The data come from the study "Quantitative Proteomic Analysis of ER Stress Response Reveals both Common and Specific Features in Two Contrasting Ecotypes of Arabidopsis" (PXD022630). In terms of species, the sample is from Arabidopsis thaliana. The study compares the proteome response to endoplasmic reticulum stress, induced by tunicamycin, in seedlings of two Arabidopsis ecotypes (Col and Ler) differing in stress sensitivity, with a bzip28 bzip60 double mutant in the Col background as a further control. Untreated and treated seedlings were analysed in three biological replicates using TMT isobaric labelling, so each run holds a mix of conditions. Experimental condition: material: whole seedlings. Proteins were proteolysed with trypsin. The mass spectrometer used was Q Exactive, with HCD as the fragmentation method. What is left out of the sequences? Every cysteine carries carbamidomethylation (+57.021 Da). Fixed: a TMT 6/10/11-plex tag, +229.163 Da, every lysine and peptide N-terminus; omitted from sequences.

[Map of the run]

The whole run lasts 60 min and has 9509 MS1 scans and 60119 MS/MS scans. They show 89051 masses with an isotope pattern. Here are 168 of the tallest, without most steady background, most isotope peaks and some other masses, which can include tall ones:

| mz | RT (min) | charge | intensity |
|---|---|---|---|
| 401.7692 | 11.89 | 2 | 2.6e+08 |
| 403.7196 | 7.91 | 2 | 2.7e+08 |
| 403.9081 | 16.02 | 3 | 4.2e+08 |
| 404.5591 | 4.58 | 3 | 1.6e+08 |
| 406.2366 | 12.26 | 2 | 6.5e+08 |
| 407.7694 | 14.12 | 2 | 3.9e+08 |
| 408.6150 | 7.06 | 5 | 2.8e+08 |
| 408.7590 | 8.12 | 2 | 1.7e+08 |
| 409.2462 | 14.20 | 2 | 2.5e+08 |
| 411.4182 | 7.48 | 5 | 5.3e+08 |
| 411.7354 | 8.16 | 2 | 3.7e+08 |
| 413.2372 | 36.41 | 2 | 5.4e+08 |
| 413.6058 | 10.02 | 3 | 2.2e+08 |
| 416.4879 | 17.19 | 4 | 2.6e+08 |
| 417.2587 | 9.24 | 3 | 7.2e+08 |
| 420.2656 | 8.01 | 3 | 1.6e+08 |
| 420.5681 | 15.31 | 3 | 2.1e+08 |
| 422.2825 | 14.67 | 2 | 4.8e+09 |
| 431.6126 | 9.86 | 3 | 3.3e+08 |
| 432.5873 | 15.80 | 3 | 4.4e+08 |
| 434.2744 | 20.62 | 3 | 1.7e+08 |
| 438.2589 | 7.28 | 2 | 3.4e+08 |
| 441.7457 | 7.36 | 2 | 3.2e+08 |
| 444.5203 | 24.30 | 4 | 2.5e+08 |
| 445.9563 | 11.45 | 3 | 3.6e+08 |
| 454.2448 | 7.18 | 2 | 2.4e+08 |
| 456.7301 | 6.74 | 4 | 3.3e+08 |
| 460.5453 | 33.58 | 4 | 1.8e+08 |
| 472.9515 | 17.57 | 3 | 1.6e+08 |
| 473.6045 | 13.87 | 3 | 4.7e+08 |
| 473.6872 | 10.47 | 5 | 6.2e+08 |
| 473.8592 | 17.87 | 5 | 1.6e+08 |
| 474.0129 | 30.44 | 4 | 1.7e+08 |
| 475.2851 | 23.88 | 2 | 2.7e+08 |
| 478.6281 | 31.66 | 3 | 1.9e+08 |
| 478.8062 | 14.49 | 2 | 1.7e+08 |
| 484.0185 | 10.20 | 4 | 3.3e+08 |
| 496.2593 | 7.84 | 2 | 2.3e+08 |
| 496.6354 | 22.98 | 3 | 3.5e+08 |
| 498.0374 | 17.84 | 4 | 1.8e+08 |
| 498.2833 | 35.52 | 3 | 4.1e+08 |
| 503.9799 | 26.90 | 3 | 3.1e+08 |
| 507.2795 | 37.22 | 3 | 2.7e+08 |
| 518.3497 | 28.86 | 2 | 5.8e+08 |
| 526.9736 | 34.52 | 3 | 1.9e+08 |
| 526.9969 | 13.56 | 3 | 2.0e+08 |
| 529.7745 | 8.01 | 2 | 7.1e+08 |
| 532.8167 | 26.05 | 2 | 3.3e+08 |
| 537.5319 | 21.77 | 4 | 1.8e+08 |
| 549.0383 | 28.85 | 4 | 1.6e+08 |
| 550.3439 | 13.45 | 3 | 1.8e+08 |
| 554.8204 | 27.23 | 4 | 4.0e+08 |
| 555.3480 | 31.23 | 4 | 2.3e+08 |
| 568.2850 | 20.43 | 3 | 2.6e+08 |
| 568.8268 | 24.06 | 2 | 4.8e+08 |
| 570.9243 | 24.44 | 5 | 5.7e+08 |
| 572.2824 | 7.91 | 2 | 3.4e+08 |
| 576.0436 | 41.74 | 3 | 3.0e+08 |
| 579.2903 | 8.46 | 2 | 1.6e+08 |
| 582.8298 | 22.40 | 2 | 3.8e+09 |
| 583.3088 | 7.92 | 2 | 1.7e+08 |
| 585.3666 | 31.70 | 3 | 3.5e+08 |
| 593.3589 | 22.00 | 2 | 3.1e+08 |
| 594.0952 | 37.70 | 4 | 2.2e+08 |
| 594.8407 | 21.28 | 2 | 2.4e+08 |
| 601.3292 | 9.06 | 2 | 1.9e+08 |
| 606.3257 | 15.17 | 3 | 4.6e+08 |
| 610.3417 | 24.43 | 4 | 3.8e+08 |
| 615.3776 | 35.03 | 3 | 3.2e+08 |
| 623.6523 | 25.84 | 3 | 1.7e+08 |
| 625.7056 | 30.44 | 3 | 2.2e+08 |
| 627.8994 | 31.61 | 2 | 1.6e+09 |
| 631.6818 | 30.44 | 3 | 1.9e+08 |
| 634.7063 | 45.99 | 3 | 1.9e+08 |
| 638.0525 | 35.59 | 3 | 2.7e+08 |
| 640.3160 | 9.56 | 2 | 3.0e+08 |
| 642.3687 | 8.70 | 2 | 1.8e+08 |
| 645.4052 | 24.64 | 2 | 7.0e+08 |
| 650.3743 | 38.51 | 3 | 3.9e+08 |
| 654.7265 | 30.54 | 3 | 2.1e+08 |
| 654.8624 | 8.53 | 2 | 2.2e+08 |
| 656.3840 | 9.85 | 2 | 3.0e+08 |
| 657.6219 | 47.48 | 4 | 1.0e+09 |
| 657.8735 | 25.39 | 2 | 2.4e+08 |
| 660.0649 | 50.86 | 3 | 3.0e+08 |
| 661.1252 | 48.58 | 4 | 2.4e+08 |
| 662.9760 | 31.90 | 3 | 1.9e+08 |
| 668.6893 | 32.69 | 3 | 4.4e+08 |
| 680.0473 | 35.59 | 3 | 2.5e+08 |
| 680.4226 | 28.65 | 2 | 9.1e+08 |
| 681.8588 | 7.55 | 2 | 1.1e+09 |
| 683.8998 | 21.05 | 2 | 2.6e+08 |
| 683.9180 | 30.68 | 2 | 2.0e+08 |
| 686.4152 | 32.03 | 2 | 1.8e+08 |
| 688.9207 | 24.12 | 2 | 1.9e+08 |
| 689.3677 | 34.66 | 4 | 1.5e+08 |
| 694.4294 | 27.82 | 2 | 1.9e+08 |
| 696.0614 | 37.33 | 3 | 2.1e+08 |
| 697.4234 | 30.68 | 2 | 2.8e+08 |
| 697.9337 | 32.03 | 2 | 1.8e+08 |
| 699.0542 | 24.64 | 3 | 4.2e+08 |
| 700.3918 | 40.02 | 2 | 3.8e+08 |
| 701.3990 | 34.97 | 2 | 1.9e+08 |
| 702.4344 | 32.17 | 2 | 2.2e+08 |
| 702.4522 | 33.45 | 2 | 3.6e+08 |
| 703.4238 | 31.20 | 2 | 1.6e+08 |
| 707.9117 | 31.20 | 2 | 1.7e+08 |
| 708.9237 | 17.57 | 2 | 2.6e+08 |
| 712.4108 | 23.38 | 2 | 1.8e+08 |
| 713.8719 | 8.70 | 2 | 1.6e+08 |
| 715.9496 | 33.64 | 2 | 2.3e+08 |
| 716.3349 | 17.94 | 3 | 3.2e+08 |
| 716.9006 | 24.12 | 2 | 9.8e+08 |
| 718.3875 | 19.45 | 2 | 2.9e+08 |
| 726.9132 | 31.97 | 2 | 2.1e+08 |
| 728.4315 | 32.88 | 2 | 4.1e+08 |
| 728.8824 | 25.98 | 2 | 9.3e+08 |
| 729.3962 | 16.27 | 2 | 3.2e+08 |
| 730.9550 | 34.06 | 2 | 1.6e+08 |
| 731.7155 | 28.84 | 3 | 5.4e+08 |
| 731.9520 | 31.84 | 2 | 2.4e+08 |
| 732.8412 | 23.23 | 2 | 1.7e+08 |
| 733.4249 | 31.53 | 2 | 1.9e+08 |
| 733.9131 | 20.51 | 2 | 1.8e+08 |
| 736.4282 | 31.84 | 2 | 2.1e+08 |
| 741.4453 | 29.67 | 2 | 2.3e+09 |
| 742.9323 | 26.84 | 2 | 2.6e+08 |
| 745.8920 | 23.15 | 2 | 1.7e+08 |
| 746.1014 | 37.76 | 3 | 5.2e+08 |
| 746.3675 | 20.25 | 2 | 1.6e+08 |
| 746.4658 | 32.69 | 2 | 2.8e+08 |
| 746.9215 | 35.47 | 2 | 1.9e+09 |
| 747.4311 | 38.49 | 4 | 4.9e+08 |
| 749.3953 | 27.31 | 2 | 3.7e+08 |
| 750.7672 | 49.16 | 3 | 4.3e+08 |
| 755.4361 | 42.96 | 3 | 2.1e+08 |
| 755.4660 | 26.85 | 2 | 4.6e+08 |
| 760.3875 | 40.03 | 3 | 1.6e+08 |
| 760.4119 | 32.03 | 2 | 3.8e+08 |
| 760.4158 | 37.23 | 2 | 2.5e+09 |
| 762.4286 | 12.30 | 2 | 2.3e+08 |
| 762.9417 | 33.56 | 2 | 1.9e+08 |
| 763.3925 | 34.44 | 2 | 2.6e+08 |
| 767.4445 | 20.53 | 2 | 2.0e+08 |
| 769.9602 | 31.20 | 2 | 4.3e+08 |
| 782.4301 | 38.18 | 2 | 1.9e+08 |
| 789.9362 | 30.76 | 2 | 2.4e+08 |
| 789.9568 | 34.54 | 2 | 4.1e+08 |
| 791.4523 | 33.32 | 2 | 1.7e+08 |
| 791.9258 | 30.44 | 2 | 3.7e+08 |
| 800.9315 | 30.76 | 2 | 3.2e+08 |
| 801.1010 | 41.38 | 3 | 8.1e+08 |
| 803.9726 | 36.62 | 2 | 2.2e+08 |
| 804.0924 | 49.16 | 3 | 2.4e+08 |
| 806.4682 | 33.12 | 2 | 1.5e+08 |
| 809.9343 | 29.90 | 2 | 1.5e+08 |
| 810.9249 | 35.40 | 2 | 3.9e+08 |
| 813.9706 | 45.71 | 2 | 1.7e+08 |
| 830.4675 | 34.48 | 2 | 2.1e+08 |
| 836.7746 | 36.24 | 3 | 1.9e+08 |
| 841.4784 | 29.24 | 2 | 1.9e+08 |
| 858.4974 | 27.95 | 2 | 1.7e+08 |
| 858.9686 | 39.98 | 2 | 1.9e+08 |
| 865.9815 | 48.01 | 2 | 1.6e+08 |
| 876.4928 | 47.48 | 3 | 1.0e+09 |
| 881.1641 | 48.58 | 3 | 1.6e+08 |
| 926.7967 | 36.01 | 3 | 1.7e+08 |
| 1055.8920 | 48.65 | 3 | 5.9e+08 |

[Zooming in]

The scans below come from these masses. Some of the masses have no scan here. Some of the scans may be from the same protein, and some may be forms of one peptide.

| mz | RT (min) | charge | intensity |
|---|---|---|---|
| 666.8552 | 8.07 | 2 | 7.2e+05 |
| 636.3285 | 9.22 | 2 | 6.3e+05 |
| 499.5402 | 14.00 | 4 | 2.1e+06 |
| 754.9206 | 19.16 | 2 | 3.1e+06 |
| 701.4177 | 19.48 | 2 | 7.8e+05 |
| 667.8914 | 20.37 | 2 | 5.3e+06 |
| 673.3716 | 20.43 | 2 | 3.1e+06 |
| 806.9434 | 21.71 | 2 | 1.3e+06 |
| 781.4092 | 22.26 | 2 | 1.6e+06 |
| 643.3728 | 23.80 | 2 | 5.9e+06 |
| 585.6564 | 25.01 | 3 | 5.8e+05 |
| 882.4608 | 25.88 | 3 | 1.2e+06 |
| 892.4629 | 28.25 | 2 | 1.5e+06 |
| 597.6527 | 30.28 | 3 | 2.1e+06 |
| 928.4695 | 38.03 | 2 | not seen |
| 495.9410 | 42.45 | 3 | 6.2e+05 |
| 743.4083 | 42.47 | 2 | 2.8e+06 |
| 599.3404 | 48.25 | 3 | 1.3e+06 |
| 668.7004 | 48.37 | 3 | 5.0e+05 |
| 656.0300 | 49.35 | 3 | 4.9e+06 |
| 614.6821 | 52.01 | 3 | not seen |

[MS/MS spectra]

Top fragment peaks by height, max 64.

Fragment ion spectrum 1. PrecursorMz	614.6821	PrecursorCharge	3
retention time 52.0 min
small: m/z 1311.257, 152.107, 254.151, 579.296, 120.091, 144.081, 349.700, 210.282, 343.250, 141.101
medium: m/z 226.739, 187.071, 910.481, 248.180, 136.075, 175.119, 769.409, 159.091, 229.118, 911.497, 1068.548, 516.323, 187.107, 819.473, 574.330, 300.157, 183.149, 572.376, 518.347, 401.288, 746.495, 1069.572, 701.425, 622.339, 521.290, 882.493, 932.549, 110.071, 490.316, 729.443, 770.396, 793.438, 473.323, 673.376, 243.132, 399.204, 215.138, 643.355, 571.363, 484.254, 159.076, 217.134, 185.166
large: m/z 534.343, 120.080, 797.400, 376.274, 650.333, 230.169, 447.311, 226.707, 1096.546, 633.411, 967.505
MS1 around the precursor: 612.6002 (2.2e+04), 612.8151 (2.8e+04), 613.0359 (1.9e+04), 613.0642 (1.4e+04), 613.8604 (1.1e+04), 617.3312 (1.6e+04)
Peak assignments: 376.274 -> y1; 447.311 -> y2; 534.343 -> y3; 633.411 -> y4; 746.495 -> y5; 932.549 -> y7; 521.290 -> b3; 650.333 -> b4; 797.400 -> b5; 910.481 -> b6; 967.505 -> b7; 1096.546 -> b8; 622.339 -> a4; 769.409 -> a5; 882.493 -> a6; 1068.548 -> a8; 159.076 -> internal SA; 187.071 -> internal GE; 187.107 -> internal VS; 215.138 -> internal EL-28; 243.132 -> internal EL; 300.157 -> internal LGE; 120.080 -> imm F; 230.169 -> intact tag; 911.497 -> b6 13C
Proposed sequence: SFGEFLGELVSAK [high, 99%]
From: Eukaryotic translation initiation factor isoform 4G-2 (EIF(ISO)4G2, O82233)

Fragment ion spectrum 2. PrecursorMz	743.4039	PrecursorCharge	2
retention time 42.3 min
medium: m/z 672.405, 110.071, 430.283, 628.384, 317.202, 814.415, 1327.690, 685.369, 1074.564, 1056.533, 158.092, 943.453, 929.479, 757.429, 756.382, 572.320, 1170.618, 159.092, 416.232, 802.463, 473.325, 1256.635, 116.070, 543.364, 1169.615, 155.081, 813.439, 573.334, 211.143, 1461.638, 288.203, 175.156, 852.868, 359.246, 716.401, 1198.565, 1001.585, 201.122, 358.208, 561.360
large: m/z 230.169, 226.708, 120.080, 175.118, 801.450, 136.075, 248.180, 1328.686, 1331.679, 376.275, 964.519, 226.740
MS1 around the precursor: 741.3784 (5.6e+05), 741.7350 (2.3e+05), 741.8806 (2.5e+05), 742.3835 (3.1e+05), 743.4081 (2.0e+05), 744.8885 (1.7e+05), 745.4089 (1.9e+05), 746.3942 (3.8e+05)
Peak assignments: 175.118 -> y1; 288.203 -> y2; 685.369 -> y5; 814.415 -> y6; 943.453 -> y7; 1056.533 -> y8; 1169.615 -> y9; 317.202 -> b1; 430.283 -> b2; 543.364 -> b3; 672.405 -> b4; 801.450 -> b5; 964.519 -> b6; 158.092 -> y1-17; 358.208 -> y3-17; 120.080 -> imm F; 136.075 -> imm Y; 230.169 -> intact tag; 802.463 -> b5 13C; 1170.618 -> y9 13C
Proposed sequence: SLLEEYFSIR [fairly high, 90%]
From: Eukaryotic translation initiation factor isoform 4G-2 (EIF(ISO)4G2, O82233)

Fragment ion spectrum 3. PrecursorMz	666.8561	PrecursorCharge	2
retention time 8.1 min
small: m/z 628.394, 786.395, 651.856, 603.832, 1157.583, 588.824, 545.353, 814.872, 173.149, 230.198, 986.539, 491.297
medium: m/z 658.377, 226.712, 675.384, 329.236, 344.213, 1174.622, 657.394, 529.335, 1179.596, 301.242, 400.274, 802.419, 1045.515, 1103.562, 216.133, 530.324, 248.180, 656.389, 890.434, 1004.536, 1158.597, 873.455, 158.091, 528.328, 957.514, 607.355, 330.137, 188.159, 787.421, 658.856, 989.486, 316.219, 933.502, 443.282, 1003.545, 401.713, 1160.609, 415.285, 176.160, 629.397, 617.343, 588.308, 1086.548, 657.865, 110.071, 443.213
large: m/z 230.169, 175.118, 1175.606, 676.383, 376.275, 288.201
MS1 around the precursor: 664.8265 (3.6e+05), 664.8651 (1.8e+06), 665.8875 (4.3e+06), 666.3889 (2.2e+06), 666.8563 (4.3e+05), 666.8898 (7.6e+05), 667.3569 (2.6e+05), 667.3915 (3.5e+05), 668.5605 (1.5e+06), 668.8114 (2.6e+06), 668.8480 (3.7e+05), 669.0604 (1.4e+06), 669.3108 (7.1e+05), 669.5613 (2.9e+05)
Peak assignments: 175.118 -> y1; 588.308 -> y6; 890.434 -> y9; 989.486 -> y10; 344.213 -> b1; 443.282 -> b2; 530.324 -> b3; 617.343 -> b4; 802.419 -> b6; 873.455 -> b7; 986.539 -> b8; 1158.597 -> b10; 158.091 -> y1-17; 330.137 -> y3-17; 443.213 -> y4-17; 316.219 -> a1; 415.285 -> a2; 657.865 -> precursor-18^2; 230.169 -> intact tag
Proposed sequence: NVSSQGALGDR [high, 99%]
From: Casein kinase 1-like protein 11 (CKL11, Q39050)

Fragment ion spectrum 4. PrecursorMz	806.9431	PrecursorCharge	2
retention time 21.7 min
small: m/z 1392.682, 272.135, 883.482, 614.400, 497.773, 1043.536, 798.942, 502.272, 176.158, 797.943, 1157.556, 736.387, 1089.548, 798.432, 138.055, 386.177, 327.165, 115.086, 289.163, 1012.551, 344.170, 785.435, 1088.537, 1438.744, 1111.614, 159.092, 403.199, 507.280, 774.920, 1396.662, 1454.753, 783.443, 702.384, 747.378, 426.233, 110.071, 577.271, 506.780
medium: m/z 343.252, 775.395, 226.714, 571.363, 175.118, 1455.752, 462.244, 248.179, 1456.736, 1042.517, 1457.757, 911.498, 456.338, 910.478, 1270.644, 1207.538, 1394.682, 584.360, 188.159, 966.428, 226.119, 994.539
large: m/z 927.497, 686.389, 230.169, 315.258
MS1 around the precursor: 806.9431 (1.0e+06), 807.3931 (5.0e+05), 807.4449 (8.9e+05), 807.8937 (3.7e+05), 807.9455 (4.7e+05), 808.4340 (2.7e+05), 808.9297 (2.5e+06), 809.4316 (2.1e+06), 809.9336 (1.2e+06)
Peak assignments: 175.118 -> y1; 289.163 -> y2; 403.199 -> y3; 502.272 -> y4; 702.384 -> y6; 927.497 -> y8; 1042.517 -> y9; 1157.556 -> y10; 1270.644 -> y11; 343.252 -> b1; 456.338 -> b2; 571.363 -> b3; 686.389 -> b4; 783.443 -> b5; 911.498 -> b6; 1012.551 -> b7; 1111.614 -> b8; 1438.744 -> b11; 272.135 -> y2-17; 386.177 -> y3-17; 910.478 -> y8-17; 994.539 -> b7-18; 315.258 -> a1; 797.943 -> precursor-18^2; 798.432 -> precursor-17^2; 226.119 -> internal PQ; 327.165 -> internal PQT; 426.233 -> internal PQTV; 230.169 -> intact tag; 798.942 -> precursor-17^2 13C; 1043.536 -> y9 13C
Proposed sequence: LIDDPQTVVNNR [high, 99%]
From: TOM1-like protein 1 (TOL1, Q9LFL3)

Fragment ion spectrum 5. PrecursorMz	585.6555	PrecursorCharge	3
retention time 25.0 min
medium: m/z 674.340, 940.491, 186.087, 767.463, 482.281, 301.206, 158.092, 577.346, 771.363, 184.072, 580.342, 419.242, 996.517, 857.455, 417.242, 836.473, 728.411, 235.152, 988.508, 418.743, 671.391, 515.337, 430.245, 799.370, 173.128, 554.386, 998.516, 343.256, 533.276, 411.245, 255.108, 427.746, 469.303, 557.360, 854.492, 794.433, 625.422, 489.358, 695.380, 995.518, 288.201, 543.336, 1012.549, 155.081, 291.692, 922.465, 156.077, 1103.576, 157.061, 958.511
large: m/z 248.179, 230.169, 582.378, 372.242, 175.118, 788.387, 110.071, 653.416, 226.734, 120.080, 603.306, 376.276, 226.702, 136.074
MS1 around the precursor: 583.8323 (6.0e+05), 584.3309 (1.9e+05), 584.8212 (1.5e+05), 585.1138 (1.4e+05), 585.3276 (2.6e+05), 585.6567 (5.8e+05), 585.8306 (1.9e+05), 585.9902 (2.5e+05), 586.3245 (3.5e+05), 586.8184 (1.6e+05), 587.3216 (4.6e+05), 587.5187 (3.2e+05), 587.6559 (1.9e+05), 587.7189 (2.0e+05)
Peak assignments: 175.118 -> y1; 417.242 -> y3; 603.306 -> y5; 674.340 -> y6; 788.387 -> y7; 988.508 -> y9; 301.206 -> b1; 372.242 -> b2; 582.378 -> b4; 653.416 -> b5; 767.463 -> b6; 854.492 -> b7; 158.092 -> y1-17; 771.363 -> y7-17; 836.473 -> b7-18; 554.386 -> a4; 625.422 -> a5; 230.169 -> intact tag
Proposed sequence: AAPLANSLNAGELER [high, 99%]
From: Eukaryotic translation initiation factor isoform 4G-2 (EIF(ISO)4G2, O82233)

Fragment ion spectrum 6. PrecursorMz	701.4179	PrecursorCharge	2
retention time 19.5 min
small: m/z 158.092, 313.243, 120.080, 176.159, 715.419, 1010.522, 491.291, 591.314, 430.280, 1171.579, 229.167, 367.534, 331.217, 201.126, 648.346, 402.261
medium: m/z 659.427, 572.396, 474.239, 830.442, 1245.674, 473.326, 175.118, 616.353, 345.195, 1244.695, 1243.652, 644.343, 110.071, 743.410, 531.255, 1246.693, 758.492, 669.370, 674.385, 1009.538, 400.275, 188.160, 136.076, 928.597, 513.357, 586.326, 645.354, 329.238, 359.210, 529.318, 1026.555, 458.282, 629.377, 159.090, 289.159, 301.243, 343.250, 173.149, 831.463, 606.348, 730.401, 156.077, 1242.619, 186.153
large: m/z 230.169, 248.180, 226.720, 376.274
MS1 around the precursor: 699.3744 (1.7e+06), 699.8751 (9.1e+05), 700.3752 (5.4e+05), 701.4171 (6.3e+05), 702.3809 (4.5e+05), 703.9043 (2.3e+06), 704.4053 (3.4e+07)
Peak assignments: 376.274 -> y1; 572.396 -> y3; 659.427 -> y4; 758.492 -> y5; 928.597 -> y7; 359.210 -> b1; 474.239 -> b2; 531.255 -> b3; 644.343 -> b4; 743.410 -> b5; 830.442 -> b6; 1026.555 -> b8; 331.217 -> a1; 616.353 -> a4; 715.419 -> a5; 230.169 -> intact tag; 645.354 -> b4 13C
Proposed sequence: EDGIVSPVK [high, 99%]
From: Thiol protease aleurain (ALEU, Q8H166) (or a close relative)

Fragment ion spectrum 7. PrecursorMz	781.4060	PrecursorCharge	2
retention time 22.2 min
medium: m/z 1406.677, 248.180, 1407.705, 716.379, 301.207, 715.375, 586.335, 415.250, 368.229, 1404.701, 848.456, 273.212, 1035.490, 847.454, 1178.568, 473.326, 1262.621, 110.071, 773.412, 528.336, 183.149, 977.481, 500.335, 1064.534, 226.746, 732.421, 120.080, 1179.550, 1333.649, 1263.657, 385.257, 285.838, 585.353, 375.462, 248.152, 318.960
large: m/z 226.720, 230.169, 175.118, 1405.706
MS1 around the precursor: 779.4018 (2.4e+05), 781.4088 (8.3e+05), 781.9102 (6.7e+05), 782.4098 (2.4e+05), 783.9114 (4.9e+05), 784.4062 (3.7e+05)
Peak assignments: 175.118 -> y1; 385.257 -> y3; 586.335 -> y5; 715.375 -> y6; 977.481 -> y8; 301.207 -> b1; 415.250 -> b2; 528.336 -> b3; 585.353 -> b4; 732.421 -> b5; 847.454 -> b6; 368.229 -> y3-17; 273.212 -> a1; 500.335 -> a3; 120.080 -> imm F; 230.169 -> intact tag
Proposed sequence: ANIGFDESNPIR [high, 99%]
From: Thiol protease aleurain (ALEU, Q8H166)

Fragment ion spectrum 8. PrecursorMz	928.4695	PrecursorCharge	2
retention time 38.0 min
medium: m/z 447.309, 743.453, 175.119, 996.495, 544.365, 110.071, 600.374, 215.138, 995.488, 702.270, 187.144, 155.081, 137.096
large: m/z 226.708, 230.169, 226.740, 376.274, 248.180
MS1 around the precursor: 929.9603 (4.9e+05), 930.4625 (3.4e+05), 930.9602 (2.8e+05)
Peak assignments: nothing assigned
Proposed sequence: unassigned

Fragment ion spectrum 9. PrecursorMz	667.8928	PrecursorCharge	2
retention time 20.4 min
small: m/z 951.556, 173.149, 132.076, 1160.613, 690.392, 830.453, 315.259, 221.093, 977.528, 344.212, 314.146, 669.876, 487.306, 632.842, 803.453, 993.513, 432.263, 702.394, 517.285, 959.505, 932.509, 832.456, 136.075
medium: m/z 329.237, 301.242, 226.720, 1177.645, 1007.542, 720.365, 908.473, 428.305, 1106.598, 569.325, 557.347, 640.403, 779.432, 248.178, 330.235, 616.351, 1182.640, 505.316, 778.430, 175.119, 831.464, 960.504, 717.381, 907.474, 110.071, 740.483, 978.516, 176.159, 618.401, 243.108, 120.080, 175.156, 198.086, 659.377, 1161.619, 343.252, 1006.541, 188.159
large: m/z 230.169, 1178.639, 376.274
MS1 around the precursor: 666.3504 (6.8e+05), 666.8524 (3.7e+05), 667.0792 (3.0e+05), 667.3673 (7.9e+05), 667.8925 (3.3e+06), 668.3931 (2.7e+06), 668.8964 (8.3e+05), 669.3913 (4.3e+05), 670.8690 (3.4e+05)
Peak assignments: 376.274 -> y1; 505.316 -> y2; 618.401 -> y3; 778.430 -> y4; 907.474 -> y5; 1006.541 -> y6; 329.237 -> b1; 428.305 -> b2; 557.347 -> b3; 717.381 -> b4; 830.453 -> b5; 959.505 -> b6; 487.306 -> y2-18; 301.242 -> a1; 659.377 -> precursor-17^2; 230.169 -> intact tag; 330.235 -> b1 13C
Proposed sequence: VVECLEK [fairly high, 90%]
From: Ubiquitin-activating enzyme E1 2 (UBA2, P92974)

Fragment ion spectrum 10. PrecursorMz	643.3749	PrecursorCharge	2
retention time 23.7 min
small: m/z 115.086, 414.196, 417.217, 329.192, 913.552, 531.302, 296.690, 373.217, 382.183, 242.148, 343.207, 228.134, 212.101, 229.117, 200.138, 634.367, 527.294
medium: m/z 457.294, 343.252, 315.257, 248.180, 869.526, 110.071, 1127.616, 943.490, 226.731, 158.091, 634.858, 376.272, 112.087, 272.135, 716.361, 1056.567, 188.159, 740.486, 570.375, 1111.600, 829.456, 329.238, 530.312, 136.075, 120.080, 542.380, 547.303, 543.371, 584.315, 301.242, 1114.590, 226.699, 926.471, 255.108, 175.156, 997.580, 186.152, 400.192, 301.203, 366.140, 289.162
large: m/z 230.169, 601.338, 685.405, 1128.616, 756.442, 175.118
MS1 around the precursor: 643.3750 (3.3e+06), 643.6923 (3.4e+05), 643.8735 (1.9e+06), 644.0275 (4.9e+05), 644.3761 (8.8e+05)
Peak assignments: 175.118 -> y1; 289.162 -> y2; 417.217 -> y3; 601.338 -> y5; 716.361 -> y6; 829.456 -> y7; 943.490 -> y8; 343.252 -> b1; 457.294 -> b2; 570.375 -> b3; 685.405 -> b4; 756.442 -> b5; 869.526 -> b6; 997.580 -> b7; 158.091 -> y1-17; 272.135 -> y2-17; 400.192 -> y3-17; 584.315 -> y5-17; 926.471 -> y8-17; 315.257 -> a1; 542.380 -> a3; 634.367 -> precursor-18^2; 634.858 -> precursor-17^2; 200.138 -> internal NI-28; 228.134 -> internal NI; 229.117 -> internal ID; 242.148 -> internal LQ; 414.196 -> internal NIDA; 112.087 -> imm R-17; 230.169 -> intact tag
Proposed sequence: LNIDALQNR [high, 99%]
From: Ubiquitin-activating enzyme E1 2 (UBA2, P92974)

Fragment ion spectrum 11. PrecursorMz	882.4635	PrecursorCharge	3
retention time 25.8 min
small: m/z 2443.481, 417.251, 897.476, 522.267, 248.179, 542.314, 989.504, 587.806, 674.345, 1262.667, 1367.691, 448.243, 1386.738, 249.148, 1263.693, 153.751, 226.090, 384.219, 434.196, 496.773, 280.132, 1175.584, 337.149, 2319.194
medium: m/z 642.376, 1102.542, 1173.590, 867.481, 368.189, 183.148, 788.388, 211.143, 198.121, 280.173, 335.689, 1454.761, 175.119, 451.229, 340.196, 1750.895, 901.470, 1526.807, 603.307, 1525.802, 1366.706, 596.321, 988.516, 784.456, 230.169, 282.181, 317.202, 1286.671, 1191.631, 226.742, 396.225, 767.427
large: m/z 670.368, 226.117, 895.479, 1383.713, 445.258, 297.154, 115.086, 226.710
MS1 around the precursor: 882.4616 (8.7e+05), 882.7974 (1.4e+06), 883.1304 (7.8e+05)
Against scan 5, this peptide measures about 890.42 Da heavier. Recurring here: that scan's y1, y3, y5, y6, y7 and y9. Shifted by that mass: scan 5's b1 to 1191.631 (b9 here), b2 to 1262.667 (b10 here).
Peak assignments: 175.119 -> y1; 417.251 -> y3; 603.307 -> y5; 674.345 -> y6; 788.388 -> y7; 901.470 -> y8; 988.516 -> y9; 1102.542 -> y10; 1173.590 -> y11; 1286.671 -> y12; 1383.713 -> y13; 1454.761 -> y14; 1525.802 -> y15; 1750.895 -> y17; 317.202 -> b1; 445.258 -> b2; 542.314 -> b3; 670.368 -> b4; 767.427 -> b5; 895.479 -> b6; 1191.631 -> b9; 1262.667 -> b10; 1366.706 -> y13-17; 1526.807 -> b13-17; 642.376 -> a4; 867.481 -> a6; 183.148 -> internal PL-28; 198.121 -> internal QP-28; 211.143 -> internal PL; 226.117 -> internal QP; 282.181 -> internal APL; 297.154 -> internal PQA; 368.189 -> internal PQAA; 396.225 -> internal PLAN; 451.229 -> internal QPQP; 522.267 -> internal PQPQA; 230.169 -> intact tag; 989.504 -> y9 13C; 1367.691 -> y13-17 13C
Proposed sequence: SQPQPQPQAAPLANSLNAGELER [high, 99%]
From: Eukaryotic translation initiation factor isoform 4G-2 (EIF(ISO)4G2, O82233)

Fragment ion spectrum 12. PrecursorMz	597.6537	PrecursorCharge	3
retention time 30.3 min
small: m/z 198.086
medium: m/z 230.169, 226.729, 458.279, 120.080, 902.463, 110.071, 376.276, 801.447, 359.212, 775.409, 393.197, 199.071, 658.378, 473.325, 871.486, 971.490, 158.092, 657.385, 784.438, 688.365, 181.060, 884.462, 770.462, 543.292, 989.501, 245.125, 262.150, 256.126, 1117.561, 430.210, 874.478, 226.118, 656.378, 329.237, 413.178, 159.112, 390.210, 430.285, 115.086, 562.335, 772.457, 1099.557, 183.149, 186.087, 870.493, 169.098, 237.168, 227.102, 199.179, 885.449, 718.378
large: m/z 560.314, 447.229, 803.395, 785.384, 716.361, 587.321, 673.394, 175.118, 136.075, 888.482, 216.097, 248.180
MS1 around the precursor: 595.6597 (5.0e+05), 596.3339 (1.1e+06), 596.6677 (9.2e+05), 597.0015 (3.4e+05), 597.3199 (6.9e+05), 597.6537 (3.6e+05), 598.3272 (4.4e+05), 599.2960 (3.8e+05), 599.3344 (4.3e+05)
Peak assignments: 175.118 -> y1; 262.150 -> y2; 390.210 -> y3; 447.229 -> y4; 560.314 -> y5; 673.394 -> y6; 801.447 -> y7; 888.482 -> y8; 359.212 -> b1; 458.279 -> b2; 587.321 -> b3; 716.361 -> b4; 803.395 -> b5; 902.463 -> b6; 989.501 -> b7; 1117.561 -> b8; 158.092 -> y1-17; 245.125 -> y2-17; 543.292 -> y5-17; 656.378 -> y6-17; 784.438 -> y7-17; 785.384 -> b5-18; 884.462 -> b6-18; 971.490 -> b7-18; 430.285 -> a2; 688.365 -> a4; 775.409 -> a5; 874.478 -> a6; 186.087 -> internal GQ; 198.086 -> internal SQ-18; 216.097 -> internal SQ; 230.169 -> intact tag; 657.385 -> y6-17 13C
Proposed sequence: EVEESVSQILGQSR with an M+1 precursor [high, 99%]
From: Thiol protease aleurain (ALEU, Q8H166)

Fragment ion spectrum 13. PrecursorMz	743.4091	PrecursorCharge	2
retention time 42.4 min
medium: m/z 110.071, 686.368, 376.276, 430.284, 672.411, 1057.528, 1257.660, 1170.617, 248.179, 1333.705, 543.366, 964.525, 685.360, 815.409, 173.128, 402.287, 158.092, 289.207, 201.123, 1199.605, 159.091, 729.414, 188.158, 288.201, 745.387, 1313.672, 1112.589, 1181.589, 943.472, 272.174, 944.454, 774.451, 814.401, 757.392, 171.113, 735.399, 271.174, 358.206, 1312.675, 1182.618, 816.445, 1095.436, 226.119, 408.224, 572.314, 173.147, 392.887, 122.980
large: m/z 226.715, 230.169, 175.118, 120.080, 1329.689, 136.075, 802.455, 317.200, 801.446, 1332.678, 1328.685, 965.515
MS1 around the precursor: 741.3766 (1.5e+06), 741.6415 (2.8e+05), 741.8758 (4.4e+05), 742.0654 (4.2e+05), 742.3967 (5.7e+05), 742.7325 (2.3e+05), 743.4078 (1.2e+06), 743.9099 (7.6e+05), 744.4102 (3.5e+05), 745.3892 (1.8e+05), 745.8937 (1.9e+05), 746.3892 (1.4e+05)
Same precursor as scan 2 and at about the same time. Recurring here: that scan's b3, b4, b5, b6, y1, y2, y5 and y6.
Peak assignments: 175.118 -> y1; 288.201 -> y2; 685.360 -> y5; 814.401 -> y6; 317.200 -> b1; 430.284 -> b2; 543.366 -> b3; 672.411 -> b4; 801.446 -> b5; 964.525 -> b6; 158.092 -> y1-17; 271.174 -> y2-17; 358.206 -> y3-17; 289.207 -> a1; 402.287 -> a2; 120.080 -> imm F; 136.075 -> imm Y; 230.169 -> intact tag
Proposed sequence: SLLEEYFSIR [high, 99%]
From: Eukaryotic translation initiation factor isoform 4G-2 (EIF(ISO)4G2, O82233)

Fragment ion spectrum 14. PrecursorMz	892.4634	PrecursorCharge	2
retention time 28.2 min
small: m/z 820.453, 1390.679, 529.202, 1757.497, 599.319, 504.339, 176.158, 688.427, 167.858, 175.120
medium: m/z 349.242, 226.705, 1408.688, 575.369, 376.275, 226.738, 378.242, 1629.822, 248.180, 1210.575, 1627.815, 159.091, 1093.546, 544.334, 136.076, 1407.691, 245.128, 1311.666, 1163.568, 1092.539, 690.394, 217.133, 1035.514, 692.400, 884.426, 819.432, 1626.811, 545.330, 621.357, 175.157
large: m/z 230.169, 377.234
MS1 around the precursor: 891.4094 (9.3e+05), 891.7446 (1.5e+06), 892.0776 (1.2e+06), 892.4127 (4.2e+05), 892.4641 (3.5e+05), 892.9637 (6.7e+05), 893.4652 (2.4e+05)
Peak assignments: 376.275 -> y1; 504.339 -> y2; 575.369 -> y3; 690.394 -> y4; 819.432 -> y5; 1035.514 -> y7; 1092.539 -> y8; 1163.568 -> y9; 1407.691 -> y11; 377.234 -> b1; 621.357 -> b3; 692.400 -> b4; 349.242 -> a1; 230.169 -> intact tag; 378.242 -> b1 13C; 1093.546 -> y8 13C
Proposed sequence: FPFAGSEEDAQK [high, 99%]
From: Ubiquitin-activating enzyme E1 2 (UBA2, P92974)

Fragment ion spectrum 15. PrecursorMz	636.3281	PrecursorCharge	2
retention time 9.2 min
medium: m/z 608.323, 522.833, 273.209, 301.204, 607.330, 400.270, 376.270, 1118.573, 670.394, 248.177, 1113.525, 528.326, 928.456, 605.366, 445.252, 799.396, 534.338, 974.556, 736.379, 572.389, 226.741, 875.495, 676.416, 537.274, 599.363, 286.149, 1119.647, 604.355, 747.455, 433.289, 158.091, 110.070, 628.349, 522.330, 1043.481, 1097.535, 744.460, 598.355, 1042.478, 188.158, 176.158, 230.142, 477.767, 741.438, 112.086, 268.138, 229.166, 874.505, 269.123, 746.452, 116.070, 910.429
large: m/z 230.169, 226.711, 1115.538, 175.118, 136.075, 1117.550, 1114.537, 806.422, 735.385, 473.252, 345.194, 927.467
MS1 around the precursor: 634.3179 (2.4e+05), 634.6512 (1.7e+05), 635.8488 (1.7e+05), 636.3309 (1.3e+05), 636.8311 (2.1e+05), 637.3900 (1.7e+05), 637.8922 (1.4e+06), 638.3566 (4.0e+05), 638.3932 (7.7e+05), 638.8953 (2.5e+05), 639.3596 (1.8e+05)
Peak assignments: 175.118 -> y1; 537.274 -> y4; 799.396 -> y6; 927.467 -> y7; 345.194 -> b1; 473.252 -> b2; 735.385 -> b4; 806.422 -> b5; 1097.535 -> b7; 158.091 -> y1-17; 286.149 -> y2-17; 910.429 -> y7-17; 445.252 -> a2; 608.323 -> a3; 112.086 -> imm R-17; 136.075 -> imm Y; 230.169 -> intact tag; 736.379 -> b4 13C; 928.456 -> y7 13C
Proposed sequence: DQYVAYQR [fairly high, 85%]
From: BRISC and BRCA1-A complex member 2 (MDH9.17, Q5XF81)

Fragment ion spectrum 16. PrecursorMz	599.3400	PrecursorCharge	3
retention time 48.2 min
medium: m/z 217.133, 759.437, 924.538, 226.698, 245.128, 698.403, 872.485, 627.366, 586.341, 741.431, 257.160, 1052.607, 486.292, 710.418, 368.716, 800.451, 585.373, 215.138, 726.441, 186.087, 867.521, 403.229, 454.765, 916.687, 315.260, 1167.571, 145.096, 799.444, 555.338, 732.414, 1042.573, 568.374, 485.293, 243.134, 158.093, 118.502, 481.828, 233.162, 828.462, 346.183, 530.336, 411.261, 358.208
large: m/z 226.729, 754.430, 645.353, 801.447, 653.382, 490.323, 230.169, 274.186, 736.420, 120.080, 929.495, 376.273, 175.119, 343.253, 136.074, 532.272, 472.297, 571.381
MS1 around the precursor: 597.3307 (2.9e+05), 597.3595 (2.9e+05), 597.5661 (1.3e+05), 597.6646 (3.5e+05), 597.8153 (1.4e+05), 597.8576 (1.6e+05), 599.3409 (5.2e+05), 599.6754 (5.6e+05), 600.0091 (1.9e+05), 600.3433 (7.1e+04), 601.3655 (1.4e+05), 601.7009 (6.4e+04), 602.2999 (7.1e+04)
Peak assignments: 175.119 -> y1; 274.186 -> y2; 403.229 -> y3; 532.272 -> y4; 645.353 -> y5; 801.447 -> y7; 872.485 -> y8; 929.495 -> y9; 1042.573 -> y10; 343.253 -> b1; 490.323 -> b2; 653.382 -> b3; 754.430 -> b4; 867.521 -> b5; 924.538 -> b6; 1052.607 -> b8; 158.093 -> y1-17; 257.160 -> y2-17; 736.420 -> b4-18; 315.260 -> a1; 726.441 -> a4; 186.087 -> internal GAG; 215.138 -> internal TL; 243.134 -> internal IE; 120.080 -> imm F; 136.074 -> imm Y; 230.169 -> intact tag
Proposed sequence: LFYTLGAGVIEEVR [high, 99%]
From: Oligouridylate-binding protein 1A (UBP1A, Q9SYG4)

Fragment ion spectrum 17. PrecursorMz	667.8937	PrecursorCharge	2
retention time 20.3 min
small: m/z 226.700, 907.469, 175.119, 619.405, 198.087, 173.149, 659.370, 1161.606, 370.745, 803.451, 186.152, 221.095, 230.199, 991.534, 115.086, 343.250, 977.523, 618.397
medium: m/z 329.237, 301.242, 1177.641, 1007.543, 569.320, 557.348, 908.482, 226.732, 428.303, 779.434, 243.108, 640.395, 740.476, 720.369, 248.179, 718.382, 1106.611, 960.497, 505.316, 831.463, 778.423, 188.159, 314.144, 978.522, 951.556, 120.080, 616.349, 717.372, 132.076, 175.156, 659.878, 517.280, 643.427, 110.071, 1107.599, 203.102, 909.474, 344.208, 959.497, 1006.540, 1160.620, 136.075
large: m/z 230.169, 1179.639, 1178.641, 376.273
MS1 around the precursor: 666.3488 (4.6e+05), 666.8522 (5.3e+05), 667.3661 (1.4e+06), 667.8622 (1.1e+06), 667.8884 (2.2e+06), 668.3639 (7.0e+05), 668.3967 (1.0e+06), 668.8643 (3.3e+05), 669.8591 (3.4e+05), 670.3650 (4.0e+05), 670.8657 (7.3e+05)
The same precursor as scan 9 and at about the same time. Shared peaks include that scan's b4, b6, y1, y2, y3, y4, y5 and y6.
Peak assignments: 376.273 -> y1; 505.316 -> y2; 618.397 -> y3; 778.423 -> y4; 907.469 -> y5; 1006.540 -> y6; 329.237 -> b1; 428.303 -> b2; 557.348 -> b3; 717.372 -> b4; 959.497 -> b6; 301.242 -> a1; 659.370 -> precursor-17^2; 230.169 -> intact tag; 659.878 -> precursor-17^2 13C
Proposed sequence: VVECLEK [fairly high, 90%]
From: Ubiquitin-activating enzyme E1 2 (UBA2, P92974)

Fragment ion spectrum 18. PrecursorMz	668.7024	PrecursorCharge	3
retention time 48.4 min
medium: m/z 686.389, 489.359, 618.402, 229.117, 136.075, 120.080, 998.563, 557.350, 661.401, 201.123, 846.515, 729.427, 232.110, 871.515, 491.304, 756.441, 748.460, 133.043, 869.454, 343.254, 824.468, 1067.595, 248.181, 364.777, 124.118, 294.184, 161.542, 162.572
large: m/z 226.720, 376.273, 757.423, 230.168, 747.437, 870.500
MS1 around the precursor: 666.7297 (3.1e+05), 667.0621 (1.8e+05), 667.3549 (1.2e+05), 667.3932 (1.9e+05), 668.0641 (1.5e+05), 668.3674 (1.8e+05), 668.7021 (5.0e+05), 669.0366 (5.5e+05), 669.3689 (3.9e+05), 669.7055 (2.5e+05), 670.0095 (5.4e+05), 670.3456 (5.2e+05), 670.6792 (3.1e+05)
Peak assignments: 376.273 -> y1; 489.359 -> y2; 618.402 -> y3; 747.437 -> y4; 846.515 -> y5; 343.254 -> b1; 557.350 -> b3; 686.389 -> b4; 757.423 -> b5; 870.500 -> b6; 998.563 -> b7; 729.427 -> y4-18; 201.123 -> internal VE-28; 229.117 -> internal VE; 133.043 -> imm C(cam); 230.168 -> intact tag; 871.515 -> b6 13C
Proposed sequence: LVDEALQCVEELK [high, 99%]
From: Eukaryotic translation initiation factor isoform 4G-2 (EIF(ISO)4G2, O82233)

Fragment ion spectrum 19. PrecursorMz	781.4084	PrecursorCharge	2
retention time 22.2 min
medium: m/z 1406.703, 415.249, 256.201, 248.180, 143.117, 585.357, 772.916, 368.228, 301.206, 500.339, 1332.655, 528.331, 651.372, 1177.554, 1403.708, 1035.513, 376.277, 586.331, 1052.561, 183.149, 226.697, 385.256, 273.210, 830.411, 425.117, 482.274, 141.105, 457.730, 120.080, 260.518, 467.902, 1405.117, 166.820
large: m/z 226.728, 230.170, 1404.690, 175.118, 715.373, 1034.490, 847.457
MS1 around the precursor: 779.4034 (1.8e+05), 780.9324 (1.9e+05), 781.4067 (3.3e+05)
Same precursor as scan 7 and at about the same time. Shared peaks include scan 7's b2, b3, b4, b6, y1, y3, y5 and y6.
Peak assignments: 175.118 -> y1; 385.256 -> y3; 586.331 -> y5; 715.373 -> y6; 830.411 -> y7; 1034.490 -> y9; 301.206 -> b1; 415.249 -> b2; 528.331 -> b3; 585.357 -> b4; 847.457 -> b6; 1177.554 -> b9; 368.228 -> y3-17; 482.274 -> y4-17; 273.210 -> a1; 500.339 -> a3; 772.916 -> precursor-17^2; 120.080 -> imm F; 230.170 -> intact tag
Proposed sequence: ANIGFDESNPIR [high, 99%]
From: Thiol protease aleurain (ALEU, Q8H166)

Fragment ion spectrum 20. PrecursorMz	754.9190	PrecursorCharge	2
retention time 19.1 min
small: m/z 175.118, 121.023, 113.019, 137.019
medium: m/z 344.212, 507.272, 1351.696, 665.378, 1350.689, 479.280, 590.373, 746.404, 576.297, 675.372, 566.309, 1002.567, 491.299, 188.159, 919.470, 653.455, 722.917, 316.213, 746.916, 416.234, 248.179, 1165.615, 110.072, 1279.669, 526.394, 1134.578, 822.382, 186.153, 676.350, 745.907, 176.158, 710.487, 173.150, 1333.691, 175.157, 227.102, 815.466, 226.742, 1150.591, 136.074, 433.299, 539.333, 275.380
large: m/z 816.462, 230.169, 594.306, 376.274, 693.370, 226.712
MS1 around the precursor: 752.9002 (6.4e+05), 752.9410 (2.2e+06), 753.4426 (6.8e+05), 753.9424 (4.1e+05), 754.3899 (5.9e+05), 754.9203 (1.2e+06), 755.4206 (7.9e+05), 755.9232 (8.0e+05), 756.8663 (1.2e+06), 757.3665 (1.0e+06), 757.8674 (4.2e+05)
Peak assignments: 376.274 -> y1; 491.299 -> y2; 590.373 -> y3; 816.462 -> y5; 1002.567 -> y7; 1165.615 -> y8; 344.212 -> b1; 507.272 -> b2; 594.306 -> b3; 693.370 -> b4; 919.470 -> b6; 576.297 -> b3-18; 675.372 -> b4-18; 676.350 -> b4-17; 316.213 -> a1; 479.280 -> a2; 566.309 -> a3; 665.378 -> a4; 745.907 -> precursor-18^2; 746.404 -> precursor-17^2; 227.102 -> internal PE; 136.074 -> imm Y; 230.169 -> intact tag; 746.916 -> precursor-17^2 13C
Proposed sequence: NYSVPEVDK [high, 99%]
From: Ubiquitin-activating enzyme E1 2 (UBA2, P92974)

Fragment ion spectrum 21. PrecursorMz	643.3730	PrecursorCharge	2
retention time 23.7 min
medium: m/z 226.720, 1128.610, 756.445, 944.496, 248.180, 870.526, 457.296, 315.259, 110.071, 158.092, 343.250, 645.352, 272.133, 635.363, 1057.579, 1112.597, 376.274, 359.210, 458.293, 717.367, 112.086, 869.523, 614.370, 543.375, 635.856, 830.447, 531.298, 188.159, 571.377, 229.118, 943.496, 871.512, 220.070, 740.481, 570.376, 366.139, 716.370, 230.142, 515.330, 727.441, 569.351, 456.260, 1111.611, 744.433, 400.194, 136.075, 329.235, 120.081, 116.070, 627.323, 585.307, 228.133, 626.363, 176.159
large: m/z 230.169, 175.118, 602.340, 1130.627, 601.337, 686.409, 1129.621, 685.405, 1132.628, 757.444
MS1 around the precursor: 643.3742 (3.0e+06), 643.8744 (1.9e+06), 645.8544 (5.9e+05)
The same precursor as scan 10 and at about the same time. Recurring here: scan 10's b3, b4, b5, b6, y1, y5, y6 and y8.
Peak assignments: 175.118 -> y1; 601.337 -> y5; 716.370 -> y6; 943.496 -> y8; 343.250 -> b1; 457.296 -> b2; 570.376 -> b3; 685.405 -> b4; 756.445 -> b5; 869.523 -> b6; 1111.611 -> b8; 158.092 -> y1-17; 272.133 -> y2-17; 400.194 -> y3-17; 315.259 -> a1; 112.086 -> imm R-17; 230.169 -> intact tag; 458.293 -> b2 13C
Proposed sequence: LNIDALQNR [high, 99%]
From: Ubiquitin-activating enzyme E1 2 (UBA2, P92974)

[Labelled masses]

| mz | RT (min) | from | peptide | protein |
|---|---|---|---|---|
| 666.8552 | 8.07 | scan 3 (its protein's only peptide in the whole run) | NVSSQGALGDR | CKL11 (rests on one peptide) |
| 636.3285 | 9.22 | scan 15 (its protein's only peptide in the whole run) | DQYVAYQR | MDH9.17 (rests on one peptide) |
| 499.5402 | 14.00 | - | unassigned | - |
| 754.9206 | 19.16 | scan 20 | NYSVPEVDK | UBA2 |
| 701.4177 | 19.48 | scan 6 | EDGIVSPVK | ALEU (or a close relative) |
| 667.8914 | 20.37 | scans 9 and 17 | VVECLEK | UBA2 |
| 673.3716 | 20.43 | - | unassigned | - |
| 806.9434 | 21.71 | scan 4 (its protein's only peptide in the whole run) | LIDDPQTVVNNR | TOL1 (rests on one peptide) |
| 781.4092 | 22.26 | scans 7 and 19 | ANIGFDESNPIR | ALEU |
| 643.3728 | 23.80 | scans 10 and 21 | LNIDALQNR | UBA2 |
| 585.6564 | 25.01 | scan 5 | AAPLANSLNAGELER | EIF(ISO)4G2 |
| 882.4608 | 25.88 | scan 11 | SQPQPQPQAAPLANSLNAGELER | EIF(ISO)4G2 |
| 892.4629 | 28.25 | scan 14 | FPFAGSEEDAQK | UBA2 |
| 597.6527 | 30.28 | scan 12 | EVEESVSQILGQSR with an M+1 precursor | ALEU |
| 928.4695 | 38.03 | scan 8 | unassigned | - |
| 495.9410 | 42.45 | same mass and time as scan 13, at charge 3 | SLLEEYFSIR | EIF(ISO)4G2 |
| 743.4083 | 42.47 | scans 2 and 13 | SLLEEYFSIR | EIF(ISO)4G2 |
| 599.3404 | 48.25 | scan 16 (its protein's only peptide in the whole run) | LFYTLGAGVIEEVR | UBP1A (rests on one peptide) |
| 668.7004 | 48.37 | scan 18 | LVDEALQCVEELK | EIF(ISO)4G2 |
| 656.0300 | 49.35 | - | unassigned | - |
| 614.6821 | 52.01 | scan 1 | SFGEFLGELVSAK | EIF(ISO)4G2 |

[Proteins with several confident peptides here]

- Scans 1, 2, 5, 11, 13 and 18: 5 peptides of Eukaryotic translation initiation factor isoform 4G-2 (EIF(ISO)4G2, O82233). These scans cover residues 563-585, 589-611 and 680-692 of its 747 residues.
- Scans 6, 7, 12 and 19: 3 peptides of Thiol protease aleurain (ALEU, Q8H166). These scans cover residues 22-33, 41-54 and 149-157 of its 358 residues. 1 of the peptides could also come from a close relative.
- Scans 9, 10, 14, 17, 20 and 21: 4 peptides of Ubiquitin-activating enzyme E1 2 (UBA2, P92974). These scans cover residues 370-381, 564-572, 713-719 and 900-908 of its 1077 residues.